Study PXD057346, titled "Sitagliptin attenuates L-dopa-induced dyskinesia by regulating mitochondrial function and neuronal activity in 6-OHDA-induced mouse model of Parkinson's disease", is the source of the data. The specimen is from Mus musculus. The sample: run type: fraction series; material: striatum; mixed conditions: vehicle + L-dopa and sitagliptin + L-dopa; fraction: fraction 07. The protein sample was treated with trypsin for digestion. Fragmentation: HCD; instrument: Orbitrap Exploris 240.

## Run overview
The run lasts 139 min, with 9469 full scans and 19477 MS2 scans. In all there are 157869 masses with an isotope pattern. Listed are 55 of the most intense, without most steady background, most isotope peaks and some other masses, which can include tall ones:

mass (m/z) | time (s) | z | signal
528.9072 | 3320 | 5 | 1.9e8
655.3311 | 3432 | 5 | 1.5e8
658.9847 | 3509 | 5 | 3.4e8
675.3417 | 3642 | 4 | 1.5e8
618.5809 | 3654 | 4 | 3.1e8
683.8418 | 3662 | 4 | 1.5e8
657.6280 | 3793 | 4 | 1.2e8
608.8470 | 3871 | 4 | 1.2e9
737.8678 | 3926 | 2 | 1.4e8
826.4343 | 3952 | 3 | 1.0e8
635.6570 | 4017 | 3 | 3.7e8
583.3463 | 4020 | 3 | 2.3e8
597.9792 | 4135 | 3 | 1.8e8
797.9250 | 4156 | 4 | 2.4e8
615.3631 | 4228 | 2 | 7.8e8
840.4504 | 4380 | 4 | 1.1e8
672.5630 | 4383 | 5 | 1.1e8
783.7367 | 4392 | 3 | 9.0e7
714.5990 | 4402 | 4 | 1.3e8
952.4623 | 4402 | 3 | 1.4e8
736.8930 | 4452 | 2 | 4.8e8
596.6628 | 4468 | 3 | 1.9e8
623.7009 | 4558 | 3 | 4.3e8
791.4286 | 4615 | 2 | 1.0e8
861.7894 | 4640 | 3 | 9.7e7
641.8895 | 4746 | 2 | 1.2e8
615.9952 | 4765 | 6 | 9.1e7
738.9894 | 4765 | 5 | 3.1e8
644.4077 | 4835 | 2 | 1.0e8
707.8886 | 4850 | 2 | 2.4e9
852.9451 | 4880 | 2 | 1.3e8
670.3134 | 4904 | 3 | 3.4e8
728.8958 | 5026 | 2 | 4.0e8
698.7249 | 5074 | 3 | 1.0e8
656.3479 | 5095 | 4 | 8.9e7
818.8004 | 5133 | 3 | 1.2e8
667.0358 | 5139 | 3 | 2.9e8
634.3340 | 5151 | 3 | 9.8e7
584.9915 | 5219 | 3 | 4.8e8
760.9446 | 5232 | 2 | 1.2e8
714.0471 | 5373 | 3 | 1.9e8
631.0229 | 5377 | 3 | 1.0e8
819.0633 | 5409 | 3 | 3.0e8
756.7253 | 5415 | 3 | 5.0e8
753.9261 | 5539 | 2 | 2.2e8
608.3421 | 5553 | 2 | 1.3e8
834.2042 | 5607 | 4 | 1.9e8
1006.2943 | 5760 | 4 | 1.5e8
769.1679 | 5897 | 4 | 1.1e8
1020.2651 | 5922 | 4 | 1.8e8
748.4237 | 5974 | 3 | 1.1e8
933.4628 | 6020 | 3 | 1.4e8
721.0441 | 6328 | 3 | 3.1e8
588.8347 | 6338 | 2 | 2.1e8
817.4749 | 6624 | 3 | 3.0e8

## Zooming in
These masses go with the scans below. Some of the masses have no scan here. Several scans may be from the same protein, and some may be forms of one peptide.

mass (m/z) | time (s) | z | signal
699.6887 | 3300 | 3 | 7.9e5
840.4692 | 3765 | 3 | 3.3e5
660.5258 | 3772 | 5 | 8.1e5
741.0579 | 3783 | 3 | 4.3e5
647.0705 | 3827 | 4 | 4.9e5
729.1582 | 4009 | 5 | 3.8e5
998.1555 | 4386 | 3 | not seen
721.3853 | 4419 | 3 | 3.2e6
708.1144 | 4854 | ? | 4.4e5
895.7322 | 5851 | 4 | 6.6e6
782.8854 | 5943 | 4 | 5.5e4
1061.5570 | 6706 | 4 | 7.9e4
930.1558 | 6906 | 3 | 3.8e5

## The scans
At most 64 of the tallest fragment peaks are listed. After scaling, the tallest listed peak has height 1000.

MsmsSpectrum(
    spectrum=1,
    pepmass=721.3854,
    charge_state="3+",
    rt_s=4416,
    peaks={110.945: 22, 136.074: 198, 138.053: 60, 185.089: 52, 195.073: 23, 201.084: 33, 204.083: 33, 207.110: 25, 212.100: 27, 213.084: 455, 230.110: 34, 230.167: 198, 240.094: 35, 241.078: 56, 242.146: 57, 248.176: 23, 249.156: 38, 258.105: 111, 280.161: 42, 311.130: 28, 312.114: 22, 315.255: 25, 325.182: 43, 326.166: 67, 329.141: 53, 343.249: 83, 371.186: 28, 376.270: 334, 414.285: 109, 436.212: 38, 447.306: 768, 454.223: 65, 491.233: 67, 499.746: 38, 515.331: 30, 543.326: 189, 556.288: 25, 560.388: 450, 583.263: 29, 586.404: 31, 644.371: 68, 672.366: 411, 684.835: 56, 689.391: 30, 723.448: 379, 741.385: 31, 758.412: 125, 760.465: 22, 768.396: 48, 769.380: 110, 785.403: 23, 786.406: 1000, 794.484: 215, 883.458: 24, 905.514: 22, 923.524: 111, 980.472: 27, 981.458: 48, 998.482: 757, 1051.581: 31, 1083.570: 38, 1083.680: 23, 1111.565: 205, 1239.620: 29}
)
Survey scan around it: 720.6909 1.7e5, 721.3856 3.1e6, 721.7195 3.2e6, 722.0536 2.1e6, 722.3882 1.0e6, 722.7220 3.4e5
Peak annotations: y1 +K[+229.1629] (376.270) | y2 +A (447.306) | y3 +I (560.388) | y4 +Y (723.448) | y5 +A (794.484) | y6 +E (923.524) | y7 +Q (1051.581) | b1 +[+229.1629]-L (343.249) | b2 +A (414.285) | b3 +E (543.326) | b4 +E (672.366) | b5 +N (786.406) | b6 +P (883.458) | b7 +D (998.482) | b8 +L (1111.565) | b9 +Q (1239.620) | y6-H2O (905.514) | b5-H2O (768.396) | b5-NH3 (769.380) | b7-H2O (980.472) | b7-NH3 (981.458) | a1 (315.255) | a3 (515.331) | a4 (644.371) | a5 (758.412) | a8 (1083.570) | int PD-CO (185.089) | int AE (201.084) | int NP (212.100) | int PD (213.084) | int QE-CO (230.110) | int QE-H2O (240.094) | int LQ (242.146) | int QE (258.105) | int QEA-H2O (311.130) | int PDL (326.166) | int QEA (329.141) | int LQE (371.186) | int PDLQ (454.223) | int PDLQE (583.263) | Y immonium (136.074) | cleaved tag (230.167)
Likeliest peptide: [+229.1629]-LAEENPDLQEAYIAK[+229.1629] 99%

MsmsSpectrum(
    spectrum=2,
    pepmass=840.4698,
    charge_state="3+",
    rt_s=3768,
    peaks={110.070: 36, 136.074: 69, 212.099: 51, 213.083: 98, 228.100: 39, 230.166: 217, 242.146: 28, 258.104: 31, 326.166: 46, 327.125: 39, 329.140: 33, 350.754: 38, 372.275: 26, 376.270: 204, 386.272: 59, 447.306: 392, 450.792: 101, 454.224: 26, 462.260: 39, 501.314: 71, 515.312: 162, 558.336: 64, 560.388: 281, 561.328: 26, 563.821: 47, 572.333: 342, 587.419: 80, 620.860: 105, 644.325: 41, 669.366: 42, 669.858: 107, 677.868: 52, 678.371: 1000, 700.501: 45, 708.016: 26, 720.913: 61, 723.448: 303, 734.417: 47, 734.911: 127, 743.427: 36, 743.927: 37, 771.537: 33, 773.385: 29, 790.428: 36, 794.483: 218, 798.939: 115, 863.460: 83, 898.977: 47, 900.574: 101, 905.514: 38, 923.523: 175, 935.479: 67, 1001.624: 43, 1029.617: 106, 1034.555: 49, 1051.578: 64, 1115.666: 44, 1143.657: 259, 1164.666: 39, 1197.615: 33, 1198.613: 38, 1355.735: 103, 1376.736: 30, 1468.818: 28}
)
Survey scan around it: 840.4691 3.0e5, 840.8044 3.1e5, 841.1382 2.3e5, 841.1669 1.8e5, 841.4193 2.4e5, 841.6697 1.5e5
Against scan 1, this peptide measures about 357.25 Da heavier. The peaks in common include scan 1's y1, y2, y3, y4, y5, y6 and y7. Shifted by that mass: that scan's b1 to 700.501 (b2 here), b2 to 771.537 (b3 here), b3 to 900.574 (b4 here), b4 to 1029.617 (b5 here), b5 to 1143.657 (b6 here).
Peak annotations: y1 +K[+229.1629] (376.270) | y2 +A (447.306) | y3 +I (560.388) | y4 +Y (723.448) | y5 +A (794.483) | y6 +E (923.523) | y7 +Q (1051.578) | y8 +L (1164.666) | y10 +PD (1376.736) | b1 +[+229.1629]-K[+229.1629] (587.419) | b2 +L (700.501) | b2 2+ (350.754) | b3 +A (771.537) | b3 2+ (386.272) | b4 +E (900.574) | b4 2+ (450.792) | b5 +E (1029.617) | b5 2+ (515.312) | b6 +N (1143.657) | b6 2+ (572.333) | b7 2+ +P (620.860) | b8 +D (1355.735) | b8 2+ (678.371) | b9 +L (1468.818) | b9 2+ (734.911) | b10 2+ +Q (798.939) | b11 2+ +E (863.460) | b12 2+ +A (898.977) | y6-H2O (905.514) | y7-NH3 (1034.555) | b6-NH3 2+ (563.821) | b8-H2O 2+ (669.366) | b8-NH3 2+ (669.858) | b10-NH3 2+ (790.428) | a5 (1001.624) | a6 (1115.666) | int NP (212.099) | int PD (213.083) | int LQ (242.146) | int QE (258.104) | int PDL (326.166) | int NPD (327.125) | int QEA (329.140) | int PDLQ (454.224) | Y immonium (136.074) | cleaved tag (230.166)
Likeliest peptide: [+229.1629]-K[+229.1629]LAEENPDLQEAYIAK[+229.1629] 99%

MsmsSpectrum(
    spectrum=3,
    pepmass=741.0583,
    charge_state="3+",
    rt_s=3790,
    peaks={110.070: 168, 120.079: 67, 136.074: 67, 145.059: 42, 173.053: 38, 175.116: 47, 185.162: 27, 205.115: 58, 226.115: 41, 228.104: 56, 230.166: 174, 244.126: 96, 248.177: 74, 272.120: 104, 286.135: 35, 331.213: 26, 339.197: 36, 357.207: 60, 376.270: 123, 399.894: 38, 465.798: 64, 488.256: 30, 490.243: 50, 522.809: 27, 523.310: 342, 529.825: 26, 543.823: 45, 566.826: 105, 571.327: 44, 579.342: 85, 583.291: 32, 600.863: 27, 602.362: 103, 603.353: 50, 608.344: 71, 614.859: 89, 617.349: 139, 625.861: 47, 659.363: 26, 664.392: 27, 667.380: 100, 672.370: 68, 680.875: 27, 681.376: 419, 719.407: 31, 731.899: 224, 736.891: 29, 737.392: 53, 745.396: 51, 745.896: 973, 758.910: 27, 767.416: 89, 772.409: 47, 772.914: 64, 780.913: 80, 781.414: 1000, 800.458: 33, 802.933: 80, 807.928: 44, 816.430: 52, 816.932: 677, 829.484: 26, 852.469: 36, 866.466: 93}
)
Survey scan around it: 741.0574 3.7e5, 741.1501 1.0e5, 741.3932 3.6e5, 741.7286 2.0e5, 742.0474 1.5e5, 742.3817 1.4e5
Peak annotations: y2 +VS (205.115) | y5 +LN[+0.9840]G (490.243) | b1 +[+229.1629]-T (331.213) | b4 2+ +LK[+229.1629]E (465.798) | b5 2+ +D (523.310) | b6 2+ +S (566.826) | b7 2+ +T (617.349) | b8 2+ +Q (681.376) | b9 2+ +E (745.896) | b10 2+ +A (781.414) | b11 2+ +A (816.932) | b12 2+ +V (866.466) | y3-H2O (244.126) | b7-H2O 2+ (608.344) | b8-H2O 2+ (672.370) | b9-H2O 2+ (736.891) | b10-H2O 2+ (772.409) | b11-H2O 2+ (807.928) | int N[+0.9840]G-CO (145.059) | int N[+0.9840]G (173.053) | int EAA (272.120) | int LN[+0.9840]G (286.135) | cleaved tag (230.166) | b10-H2O 2+ 13C (772.914)
Likeliest peptide: [+229.1629]-TLK[+229.1629]EDSTQEAAVLN[+0.9840]GVS 90%

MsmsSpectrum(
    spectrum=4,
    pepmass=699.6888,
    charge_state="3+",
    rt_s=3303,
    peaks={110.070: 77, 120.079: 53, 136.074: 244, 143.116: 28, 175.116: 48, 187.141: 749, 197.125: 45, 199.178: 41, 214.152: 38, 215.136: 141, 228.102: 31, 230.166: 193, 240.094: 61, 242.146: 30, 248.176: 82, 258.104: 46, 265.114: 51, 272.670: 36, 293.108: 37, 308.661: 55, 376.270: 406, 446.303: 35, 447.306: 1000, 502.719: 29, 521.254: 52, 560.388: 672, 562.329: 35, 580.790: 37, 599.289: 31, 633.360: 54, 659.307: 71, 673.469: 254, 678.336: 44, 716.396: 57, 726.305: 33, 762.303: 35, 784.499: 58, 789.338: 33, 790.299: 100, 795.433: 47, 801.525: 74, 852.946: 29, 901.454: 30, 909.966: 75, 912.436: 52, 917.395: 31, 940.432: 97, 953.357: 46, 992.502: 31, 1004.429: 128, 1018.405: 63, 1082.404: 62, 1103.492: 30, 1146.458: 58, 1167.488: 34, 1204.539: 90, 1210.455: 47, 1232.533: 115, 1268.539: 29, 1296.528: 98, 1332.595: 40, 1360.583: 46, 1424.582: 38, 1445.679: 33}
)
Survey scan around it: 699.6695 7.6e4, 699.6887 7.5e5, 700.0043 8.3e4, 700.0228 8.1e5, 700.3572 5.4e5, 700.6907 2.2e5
Peak annotations: y1 +K[+229.1629] (376.270) | y2 +A (447.306) | y3 +I (560.388) | y4 +L (673.469) | y5 +Q (801.525) | b2 +TL (215.136) | b8 (1004.429) | b8 2+ (502.719) | b9 +Y (1167.488) | b10 +E (1296.528) | b11 +Q (1424.582) | y5-NH3 (784.499) | b2-H2O (197.125) | b8-CH4SO (940.432) | b9-CH4SO (1103.492) | b10-CH4SO (1232.533) | b11-CH4SO (1360.583) | a2 (187.141) | a10 (1268.539) | int QL-CO (214.152) | int QE-H2O (240.094) | int QL (242.146) | int QE (258.104) | int EY-CO (265.114) | int EY (293.108) | Y immonium (136.074) | cleaved tag (230.166)
Likeliest peptide: TLNDM[+15.9949]RQEYEQLIAK[+229.1629] 99%

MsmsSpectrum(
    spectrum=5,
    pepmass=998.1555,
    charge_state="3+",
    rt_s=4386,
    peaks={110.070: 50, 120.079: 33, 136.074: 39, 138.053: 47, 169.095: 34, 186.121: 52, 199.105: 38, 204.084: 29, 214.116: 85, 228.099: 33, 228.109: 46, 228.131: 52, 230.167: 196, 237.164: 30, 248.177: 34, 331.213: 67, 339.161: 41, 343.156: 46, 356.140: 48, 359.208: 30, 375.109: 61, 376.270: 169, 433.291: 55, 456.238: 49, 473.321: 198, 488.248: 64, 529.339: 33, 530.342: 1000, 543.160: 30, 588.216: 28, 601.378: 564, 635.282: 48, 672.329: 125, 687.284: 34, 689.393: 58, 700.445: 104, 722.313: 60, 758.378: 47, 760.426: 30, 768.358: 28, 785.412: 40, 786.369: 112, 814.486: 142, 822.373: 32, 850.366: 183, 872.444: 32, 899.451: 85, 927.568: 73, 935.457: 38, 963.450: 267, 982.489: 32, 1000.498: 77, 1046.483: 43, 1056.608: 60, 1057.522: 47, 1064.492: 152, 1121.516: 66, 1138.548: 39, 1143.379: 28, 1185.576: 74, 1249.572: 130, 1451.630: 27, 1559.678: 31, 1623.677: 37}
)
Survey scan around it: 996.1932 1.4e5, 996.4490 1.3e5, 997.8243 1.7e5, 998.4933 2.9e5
Peak annotations: y1 +K[+229.1629] (376.270) | y2 +G (433.291) | y3 +P (530.342) | y4 +A (601.378) | y5 +V (700.445) | y6 +N (814.486) | y7 +I (927.568) | y8 +E (1056.608) | b1 +[+229.1629]-E (359.208) | b2 +E (488.248) | b3 +M[+15.9949] (635.282) | b4 +S (722.313) | b5 +Q (850.366) | b6 +L (963.450) | b7 +T (1064.492) | b8 +G (1121.516) | b9 +Q (1249.572) | b11 +N[+0.9840]S (1451.630) | b13 +GD (1623.677) | b5-CH4SO (786.369) | b6-CH4SO (899.451) | b7-CH4SO (1000.498) | b7-H2O (1046.483) | b8-CH4SO (1057.522) | b9-CH4SO (1185.576) | b13-CH4SO (1559.678) | a1 (331.213) | a5 (822.373) | a6 (935.457) | int AP (169.095) | int VN-CO (186.121) | int VN (214.116) | int IN (228.131) | int NVE (343.156) | int N[+0.9840]SGD (375.109) | int NVEI (456.238) | cleaved tag (230.167)
Likeliest peptide: [+229.1629]-EEM[+15.9949]SQLTGQN[+0.9840]SGDVNVEINVAPGK[+229.1629] as its M+1 isotope 65% or [+229.1629]-EEM[+15.9949]SQLTGQN[+0.9840]SGDVN[+0.9840]VEINVAPGK[+229.1629] 20% or anything else 15%
The extra dalton could be deamidation or an isotope peak.

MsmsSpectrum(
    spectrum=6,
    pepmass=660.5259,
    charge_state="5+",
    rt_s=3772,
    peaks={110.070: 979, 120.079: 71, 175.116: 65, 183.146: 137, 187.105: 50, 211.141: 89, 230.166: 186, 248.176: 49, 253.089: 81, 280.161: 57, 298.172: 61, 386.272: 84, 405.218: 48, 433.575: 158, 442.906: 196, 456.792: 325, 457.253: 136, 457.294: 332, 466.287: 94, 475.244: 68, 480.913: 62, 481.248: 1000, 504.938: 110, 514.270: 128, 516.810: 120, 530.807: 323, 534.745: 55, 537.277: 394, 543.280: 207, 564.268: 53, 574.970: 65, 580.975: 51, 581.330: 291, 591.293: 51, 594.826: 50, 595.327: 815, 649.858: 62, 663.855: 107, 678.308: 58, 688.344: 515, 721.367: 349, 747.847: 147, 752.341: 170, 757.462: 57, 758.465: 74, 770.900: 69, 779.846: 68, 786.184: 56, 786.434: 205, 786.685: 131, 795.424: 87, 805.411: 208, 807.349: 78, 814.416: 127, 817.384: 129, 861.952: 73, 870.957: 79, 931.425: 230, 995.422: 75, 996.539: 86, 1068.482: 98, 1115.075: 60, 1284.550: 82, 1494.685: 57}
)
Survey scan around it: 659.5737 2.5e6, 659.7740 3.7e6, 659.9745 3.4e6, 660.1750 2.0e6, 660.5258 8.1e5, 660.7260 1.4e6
Peak annotations: y1 +R (175.116) | y5 (752.341) | y7 +NE (995.422) | y12 2+ (779.846) | b3 2+ +[+229.1629]-ALK[+229.1629] (386.272) | b4 2+ +C[+57.0215] (466.287) | b5 2+ +E (530.807) | b6 2+ +E (595.327) | b7 2+ +H (663.855) | b7 3+ (442.906) | b8 2+ +D (721.367) | b8 3+ (481.248) | b9 2+ +V (770.900) | b9 3+ (514.270) | b10 2+ +S (814.416) | b10 3+ (543.280) | b11 2+ +L (870.957) | b11 3+ (580.975) | y3-CH4SO (405.218) | y4-CH4SO (591.293) | y5-CH4SO (688.344) | y6-CH4SO (817.384) | y7-CH4SO (931.425) | y8-CH4SO (1068.482) | y10-CH4SO (1284.550) | y12-CH4SO (1494.685) | y12-CH4SO 2+ (747.847) | b10-H2O 2+ (805.411) | b11-H2O 2+ (861.952) | int LP-CO (183.146) | int VS (187.105) | int LP (211.141) | int HD (253.089) | int SLP-H2O (280.161) | int SLP (298.172) | int PLSEH (564.268) | int PLSEHN (678.308) | H immonium (110.070) | F immonium (120.079) | cleaved tag (230.166)
Likeliest peptide: [+229.1629]-ALK[+229.1629]C[+57.0215]EEHDVSLPLSEHNEPWFM[+15.9949]R 99%

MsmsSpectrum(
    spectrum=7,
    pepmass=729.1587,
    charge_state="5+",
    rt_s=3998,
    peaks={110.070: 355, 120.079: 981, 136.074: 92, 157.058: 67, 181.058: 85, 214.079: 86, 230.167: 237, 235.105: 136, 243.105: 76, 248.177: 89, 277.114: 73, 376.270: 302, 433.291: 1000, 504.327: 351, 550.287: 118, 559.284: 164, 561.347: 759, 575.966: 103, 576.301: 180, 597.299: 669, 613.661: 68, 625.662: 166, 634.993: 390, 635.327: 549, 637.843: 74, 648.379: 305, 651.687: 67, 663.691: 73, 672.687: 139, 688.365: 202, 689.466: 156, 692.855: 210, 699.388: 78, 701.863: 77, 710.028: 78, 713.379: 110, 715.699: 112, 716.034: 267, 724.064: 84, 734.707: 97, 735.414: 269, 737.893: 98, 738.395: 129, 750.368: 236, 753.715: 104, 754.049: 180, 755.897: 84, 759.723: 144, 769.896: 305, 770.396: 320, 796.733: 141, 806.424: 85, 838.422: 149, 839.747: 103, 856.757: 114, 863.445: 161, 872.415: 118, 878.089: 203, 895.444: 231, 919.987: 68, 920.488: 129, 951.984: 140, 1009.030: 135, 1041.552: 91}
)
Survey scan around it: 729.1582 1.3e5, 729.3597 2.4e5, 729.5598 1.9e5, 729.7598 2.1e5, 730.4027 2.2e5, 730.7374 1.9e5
Peak annotations: y1 +K[+229.1629] (376.270) | y2 +G (433.291) | y3 +A (504.327) | y4 +G (561.347) | y5 +S (648.379) | y6 +S (735.414) | b8 2+ (637.843) | b9 2+ +T (688.365) | b10 2+ +Y (769.896) | b11 2+ +H (838.422) | b11 3+ (559.284) | b12 2+ +N (895.444) | b12 3+ (597.299) | b13 2+ +L (951.984) | b13 3+ (634.993) | b14 3+ +L (672.687) | b15 3+ +E (715.699) | b16 3+ +G (734.707) | b17 3+ +G (753.715) | int GGQ (243.105) | int FE (277.114) | H immonium (110.070) | F immonium (120.079) | Y immonium (136.074) | cleaved tag (230.167) | b13 3+ 13C (635.327) | b15 3+ 13C (716.034) | b17 3+ 13C (754.049) | b10 2+ 13C (770.396)
Likeliest peptide: M[+15.9949]RLEK[+229.1629]EIETYHNLLEGGQEDFESSGAGK[+229.1629] 99%

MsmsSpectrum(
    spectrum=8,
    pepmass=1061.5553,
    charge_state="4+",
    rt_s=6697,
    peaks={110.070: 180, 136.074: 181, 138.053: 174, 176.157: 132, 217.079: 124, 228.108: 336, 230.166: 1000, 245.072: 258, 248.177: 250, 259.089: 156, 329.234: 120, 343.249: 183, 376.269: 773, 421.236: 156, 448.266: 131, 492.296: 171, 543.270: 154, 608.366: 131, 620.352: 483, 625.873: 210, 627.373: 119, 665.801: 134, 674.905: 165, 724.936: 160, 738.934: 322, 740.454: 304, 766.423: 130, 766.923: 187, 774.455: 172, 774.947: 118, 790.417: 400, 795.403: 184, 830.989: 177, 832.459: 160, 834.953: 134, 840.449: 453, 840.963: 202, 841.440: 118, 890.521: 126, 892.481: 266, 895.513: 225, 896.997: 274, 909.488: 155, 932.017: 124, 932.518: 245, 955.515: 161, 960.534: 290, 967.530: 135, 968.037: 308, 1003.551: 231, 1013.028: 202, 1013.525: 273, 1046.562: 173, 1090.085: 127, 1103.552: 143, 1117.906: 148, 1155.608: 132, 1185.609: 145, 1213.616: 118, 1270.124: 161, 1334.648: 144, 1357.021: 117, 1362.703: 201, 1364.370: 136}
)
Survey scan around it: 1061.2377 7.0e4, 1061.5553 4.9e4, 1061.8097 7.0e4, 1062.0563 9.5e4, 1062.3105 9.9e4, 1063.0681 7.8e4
Peak annotations: y1 +K[+229.1629] (376.269) | y4 +WYD (840.449) | y11 2+ (955.515) | y12 2+ +D (1013.028) | y22 3+ (1117.906) | b1 +[+229.1629]-L (343.249) | b6 (892.481) | b8 2+ +K[+229.1629]V (674.905) | b9 2+ +Q (738.934) | b10 2+ +A (774.455) | b11 2+ +L (830.989) | b12 2+ +E (895.513) | Y immonium (136.074) | cleaved tag (230.166) | y12 2+ 13C (1013.525)
Likeliest peptide: [+229.1629]-LASYLDK[+229.1629]VQALEEANN[+0.9840]DLENK[+229.1629]IQDWYDK[+229.1629] 40% or [+229.1629]-LASYLDK[+229.1629]VQALEEAN[+0.9840]NDLENK[+229.1629]IQDWYDK[+229.1629] 25% or [+229.1629]-LASYLDK[+229.1629]VQALEEANNDLENK[+229.1629]IQDWYDK[+229.1629] as its M+1 isotope 5% or [+229.1629]-LASYLDK[+229.1629]VQALEEANNDLEN[+0.9840]K[+229.1629]IQDWYDK[+229.1629] 5% or anything else 25%

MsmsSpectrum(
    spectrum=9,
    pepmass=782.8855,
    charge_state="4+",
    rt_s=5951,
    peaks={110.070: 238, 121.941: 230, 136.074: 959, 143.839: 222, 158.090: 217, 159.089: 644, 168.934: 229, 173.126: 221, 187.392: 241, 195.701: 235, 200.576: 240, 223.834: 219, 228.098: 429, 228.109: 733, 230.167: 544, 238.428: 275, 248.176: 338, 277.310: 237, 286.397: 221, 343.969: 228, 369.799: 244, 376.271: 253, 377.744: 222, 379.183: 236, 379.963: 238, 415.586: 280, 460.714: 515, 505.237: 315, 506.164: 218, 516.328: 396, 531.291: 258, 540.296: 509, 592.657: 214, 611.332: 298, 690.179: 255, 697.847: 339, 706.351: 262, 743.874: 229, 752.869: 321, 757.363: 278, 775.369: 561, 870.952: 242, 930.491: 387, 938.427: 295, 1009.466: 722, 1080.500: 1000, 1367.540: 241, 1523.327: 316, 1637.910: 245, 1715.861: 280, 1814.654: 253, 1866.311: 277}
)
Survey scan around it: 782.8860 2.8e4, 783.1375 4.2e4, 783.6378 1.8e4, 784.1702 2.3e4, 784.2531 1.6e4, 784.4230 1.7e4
Peak annotations: y1 +K[+229.1629] (376.271) | y8 2+ (540.296) | y11 2+ +AED (697.847) | b4 (775.369) | b5 +Y (938.427) | b6 +A (1009.466) | b7 +A (1080.500) | y3-H2O (516.328) | y8-H2O 2+ (531.291) | y12-H2O 2+ (752.869) | b4-H2O (757.363) | Y immonium (136.074) | W immonium (159.089) | cleaved tag (230.167)
Likeliest peptide: [+229.1629]-EWETYAAVLWQQAEDSRQSSTGK[+229.1629] 90%

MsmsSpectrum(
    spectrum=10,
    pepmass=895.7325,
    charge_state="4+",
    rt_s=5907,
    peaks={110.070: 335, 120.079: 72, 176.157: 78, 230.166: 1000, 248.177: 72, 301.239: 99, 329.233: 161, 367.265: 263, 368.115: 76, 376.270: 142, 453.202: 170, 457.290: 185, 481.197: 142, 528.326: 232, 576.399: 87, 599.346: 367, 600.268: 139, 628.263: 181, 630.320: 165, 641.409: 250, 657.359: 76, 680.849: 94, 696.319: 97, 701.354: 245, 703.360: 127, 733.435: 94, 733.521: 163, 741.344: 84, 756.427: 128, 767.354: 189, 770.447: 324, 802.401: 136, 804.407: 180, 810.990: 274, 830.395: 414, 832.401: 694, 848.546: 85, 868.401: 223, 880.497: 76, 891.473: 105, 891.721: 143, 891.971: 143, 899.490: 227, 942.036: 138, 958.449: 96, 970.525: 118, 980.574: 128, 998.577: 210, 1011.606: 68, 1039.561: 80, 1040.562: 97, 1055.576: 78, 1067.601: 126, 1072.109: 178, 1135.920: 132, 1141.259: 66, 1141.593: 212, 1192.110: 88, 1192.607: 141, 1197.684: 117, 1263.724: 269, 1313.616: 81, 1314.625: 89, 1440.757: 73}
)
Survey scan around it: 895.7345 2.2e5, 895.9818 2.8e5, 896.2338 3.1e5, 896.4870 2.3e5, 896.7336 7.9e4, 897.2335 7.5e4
Peak annotations: y1 +K[+229.1629] (376.270) | y2 +K[+229.1629] (733.521) | y2 2+ (367.265) | y3 +D (848.546) | y4 +Y (1011.606) | y5 +W (1197.684) | y5 2+ (599.346) | y7 +QD (1440.757) | y12 3+ (756.427) | b1 +[+229.1629]-V (329.233) | b2 +Q (457.290) | b3 +A (528.326) | b4 +L (641.409) | b5 +E (770.447) | b6 +E (899.490) | b7 +A (970.525) | b17 2+ (1192.110) | a1 (301.239) | precursor-NH3 4+ (891.473) | cleaved tag (230.166) | precursor-NH3 4+ 13C (891.721) | precursor-NH3 4+ 13C2 (891.971) | b17 2+ 13C (1192.607)
Likeliest peptide: [+229.1629]-VQALEEANNDLENK[+229.1629]IQDWYDK[+229.1629]K[+229.1629] 99%

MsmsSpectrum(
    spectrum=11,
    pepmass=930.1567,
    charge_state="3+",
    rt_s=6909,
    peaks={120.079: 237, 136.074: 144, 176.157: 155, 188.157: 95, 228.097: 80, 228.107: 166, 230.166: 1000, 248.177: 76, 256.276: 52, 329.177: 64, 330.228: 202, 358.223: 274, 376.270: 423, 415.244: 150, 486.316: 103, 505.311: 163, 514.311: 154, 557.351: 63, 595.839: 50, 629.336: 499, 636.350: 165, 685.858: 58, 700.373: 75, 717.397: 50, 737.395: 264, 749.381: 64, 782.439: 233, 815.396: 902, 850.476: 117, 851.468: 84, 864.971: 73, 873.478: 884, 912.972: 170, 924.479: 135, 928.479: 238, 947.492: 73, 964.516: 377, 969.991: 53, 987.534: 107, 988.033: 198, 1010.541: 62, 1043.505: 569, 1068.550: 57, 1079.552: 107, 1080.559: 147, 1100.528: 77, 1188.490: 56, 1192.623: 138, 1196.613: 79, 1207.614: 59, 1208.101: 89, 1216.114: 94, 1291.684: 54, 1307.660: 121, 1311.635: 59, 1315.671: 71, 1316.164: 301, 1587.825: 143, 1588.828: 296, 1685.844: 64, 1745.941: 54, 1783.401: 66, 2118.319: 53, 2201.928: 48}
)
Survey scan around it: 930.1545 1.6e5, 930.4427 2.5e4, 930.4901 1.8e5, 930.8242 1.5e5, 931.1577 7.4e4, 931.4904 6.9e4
Peak annotations: y1 +K[+229.1629] (376.270) | y2 +E (505.311) | y3 +M (636.350) | y4 +T (737.395) | y5 +L (850.476) | y6 +N (964.516) | y7 +D (1079.552) | y8 +L (1192.623) | y9 +V (1291.684) | y13 (1745.941) | y13 2+ (873.478) | y15 2+ +IN[+0.9840] (987.534) | y17 2+ +AD (1080.559) | y20 2+ +GVD (1216.114) | b1 +[+229.1629]-Q (358.223) | b2 +G (415.244) | b3 +V (514.311) | b4 +D (629.336) | b5 +A (700.373) | b6 +D (815.396) | b7 +I (928.479) | b8 +N[+0.9840] (1043.505) | b9 +G (1100.528) | b12 2+ +LRQ (749.381) | b15 2+ +VLD (912.972) | b16 2+ +N (969.991) | y6-NH3 (947.492) | y13-NH3 2+ (864.971) | y20-NH3 2+ (1207.614) | b18-NH3 2+ (1068.550) | a1 (330.228) | a3 (486.316) | precursor-NH3 3+ (924.479) | int NLT (329.177) | cleaved tag (230.166) | y15 2+ 13C (988.033)
Likeliest peptide: [+229.1629]-QGVDADIN[+0.9840]GLRQVLDNLTMEK[+229.1629] 99%

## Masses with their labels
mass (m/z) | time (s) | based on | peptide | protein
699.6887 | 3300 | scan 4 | TLNDM[+15.9949]RQEYEQLIAK[+229.1629] | KRT9 of Homo sapiens (or a close relative), a contaminant
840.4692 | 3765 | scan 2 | [+229.1629]-K[+229.1629]LAEENPDLQEAYIAK[+229.1629] | Gdap1
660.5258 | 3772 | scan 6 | [+229.1629]-ALK[+229.1629]C[+57.0215]EEHDVSLPLSEHNEPWFM[+15.9949]R | Gdap1
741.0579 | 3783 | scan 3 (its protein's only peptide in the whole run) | [+229.1629]-TLK[+229.1629]EDSTQEAAVLN[+0.9840]GVS | Fxr1 (rests on one peptide)
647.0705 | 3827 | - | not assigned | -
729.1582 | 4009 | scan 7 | M[+15.9949]RLEK[+229.1629]EIETYHNLLEGGQEDFESSGAGK[+229.1629] | KRT9 of Homo sapiens (or a close relative), a contaminant
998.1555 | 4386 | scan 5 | [+229.1629]-EEM[+15.9949]SQLTGQN[+0.9840]SGDVNVEINVAPGK[+229.1629] as its M+1 isotope (uncertain) | KRT9 of Homo sapiens (or a close relative), a contaminant
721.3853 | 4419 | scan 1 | [+229.1629]-LAEENPDLQEAYIAK[+229.1629] | Gdap1
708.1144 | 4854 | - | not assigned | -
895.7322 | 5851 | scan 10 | [+229.1629]-VQALEEANNDLENK[+229.1629]IQDWYDK[+229.1629]K[+229.1629] | KRT9 of Homo sapiens (or a close relative), a contaminant
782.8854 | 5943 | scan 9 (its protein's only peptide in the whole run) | [+229.1629]-EWETYAAVLWQQAEDSRQSSTGK[+229.1629] | Sdhaf3 (rests on one peptide)
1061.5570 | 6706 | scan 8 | [+229.1629]-LASYLDK[+229.1629]VQALEEANN[+0.9840]DLENK[+229.1629]IQDWYDK[+229.1629] (modification uncertain) | KRT9 of Homo sapiens (or a close relative), a contaminant
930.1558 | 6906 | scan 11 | [+229.1629]-QGVDADIN[+0.9840]GLRQVLDNLTMEK[+229.1629] | KRT9 of Homo sapiens (or a close relative), a contaminant

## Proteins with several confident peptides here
- Scans 1, 2 and 6: 3 peptides of Ganglioside-induced differentiation-associated protein 1 (Gdap1, O88741). These scans cover residues 48-70 and 173-188 of its 358 residues.
- Scans 4, 5, 7, 8, 10 and 11: 6 peptides of Keratin, type I cytoskeletal 9 (KRT9, P35527, Homo sapiens), a common contaminant. These scans cover residues 164-192, 251-271, 294-317, 322-336 and 445-472 of its 623 residues.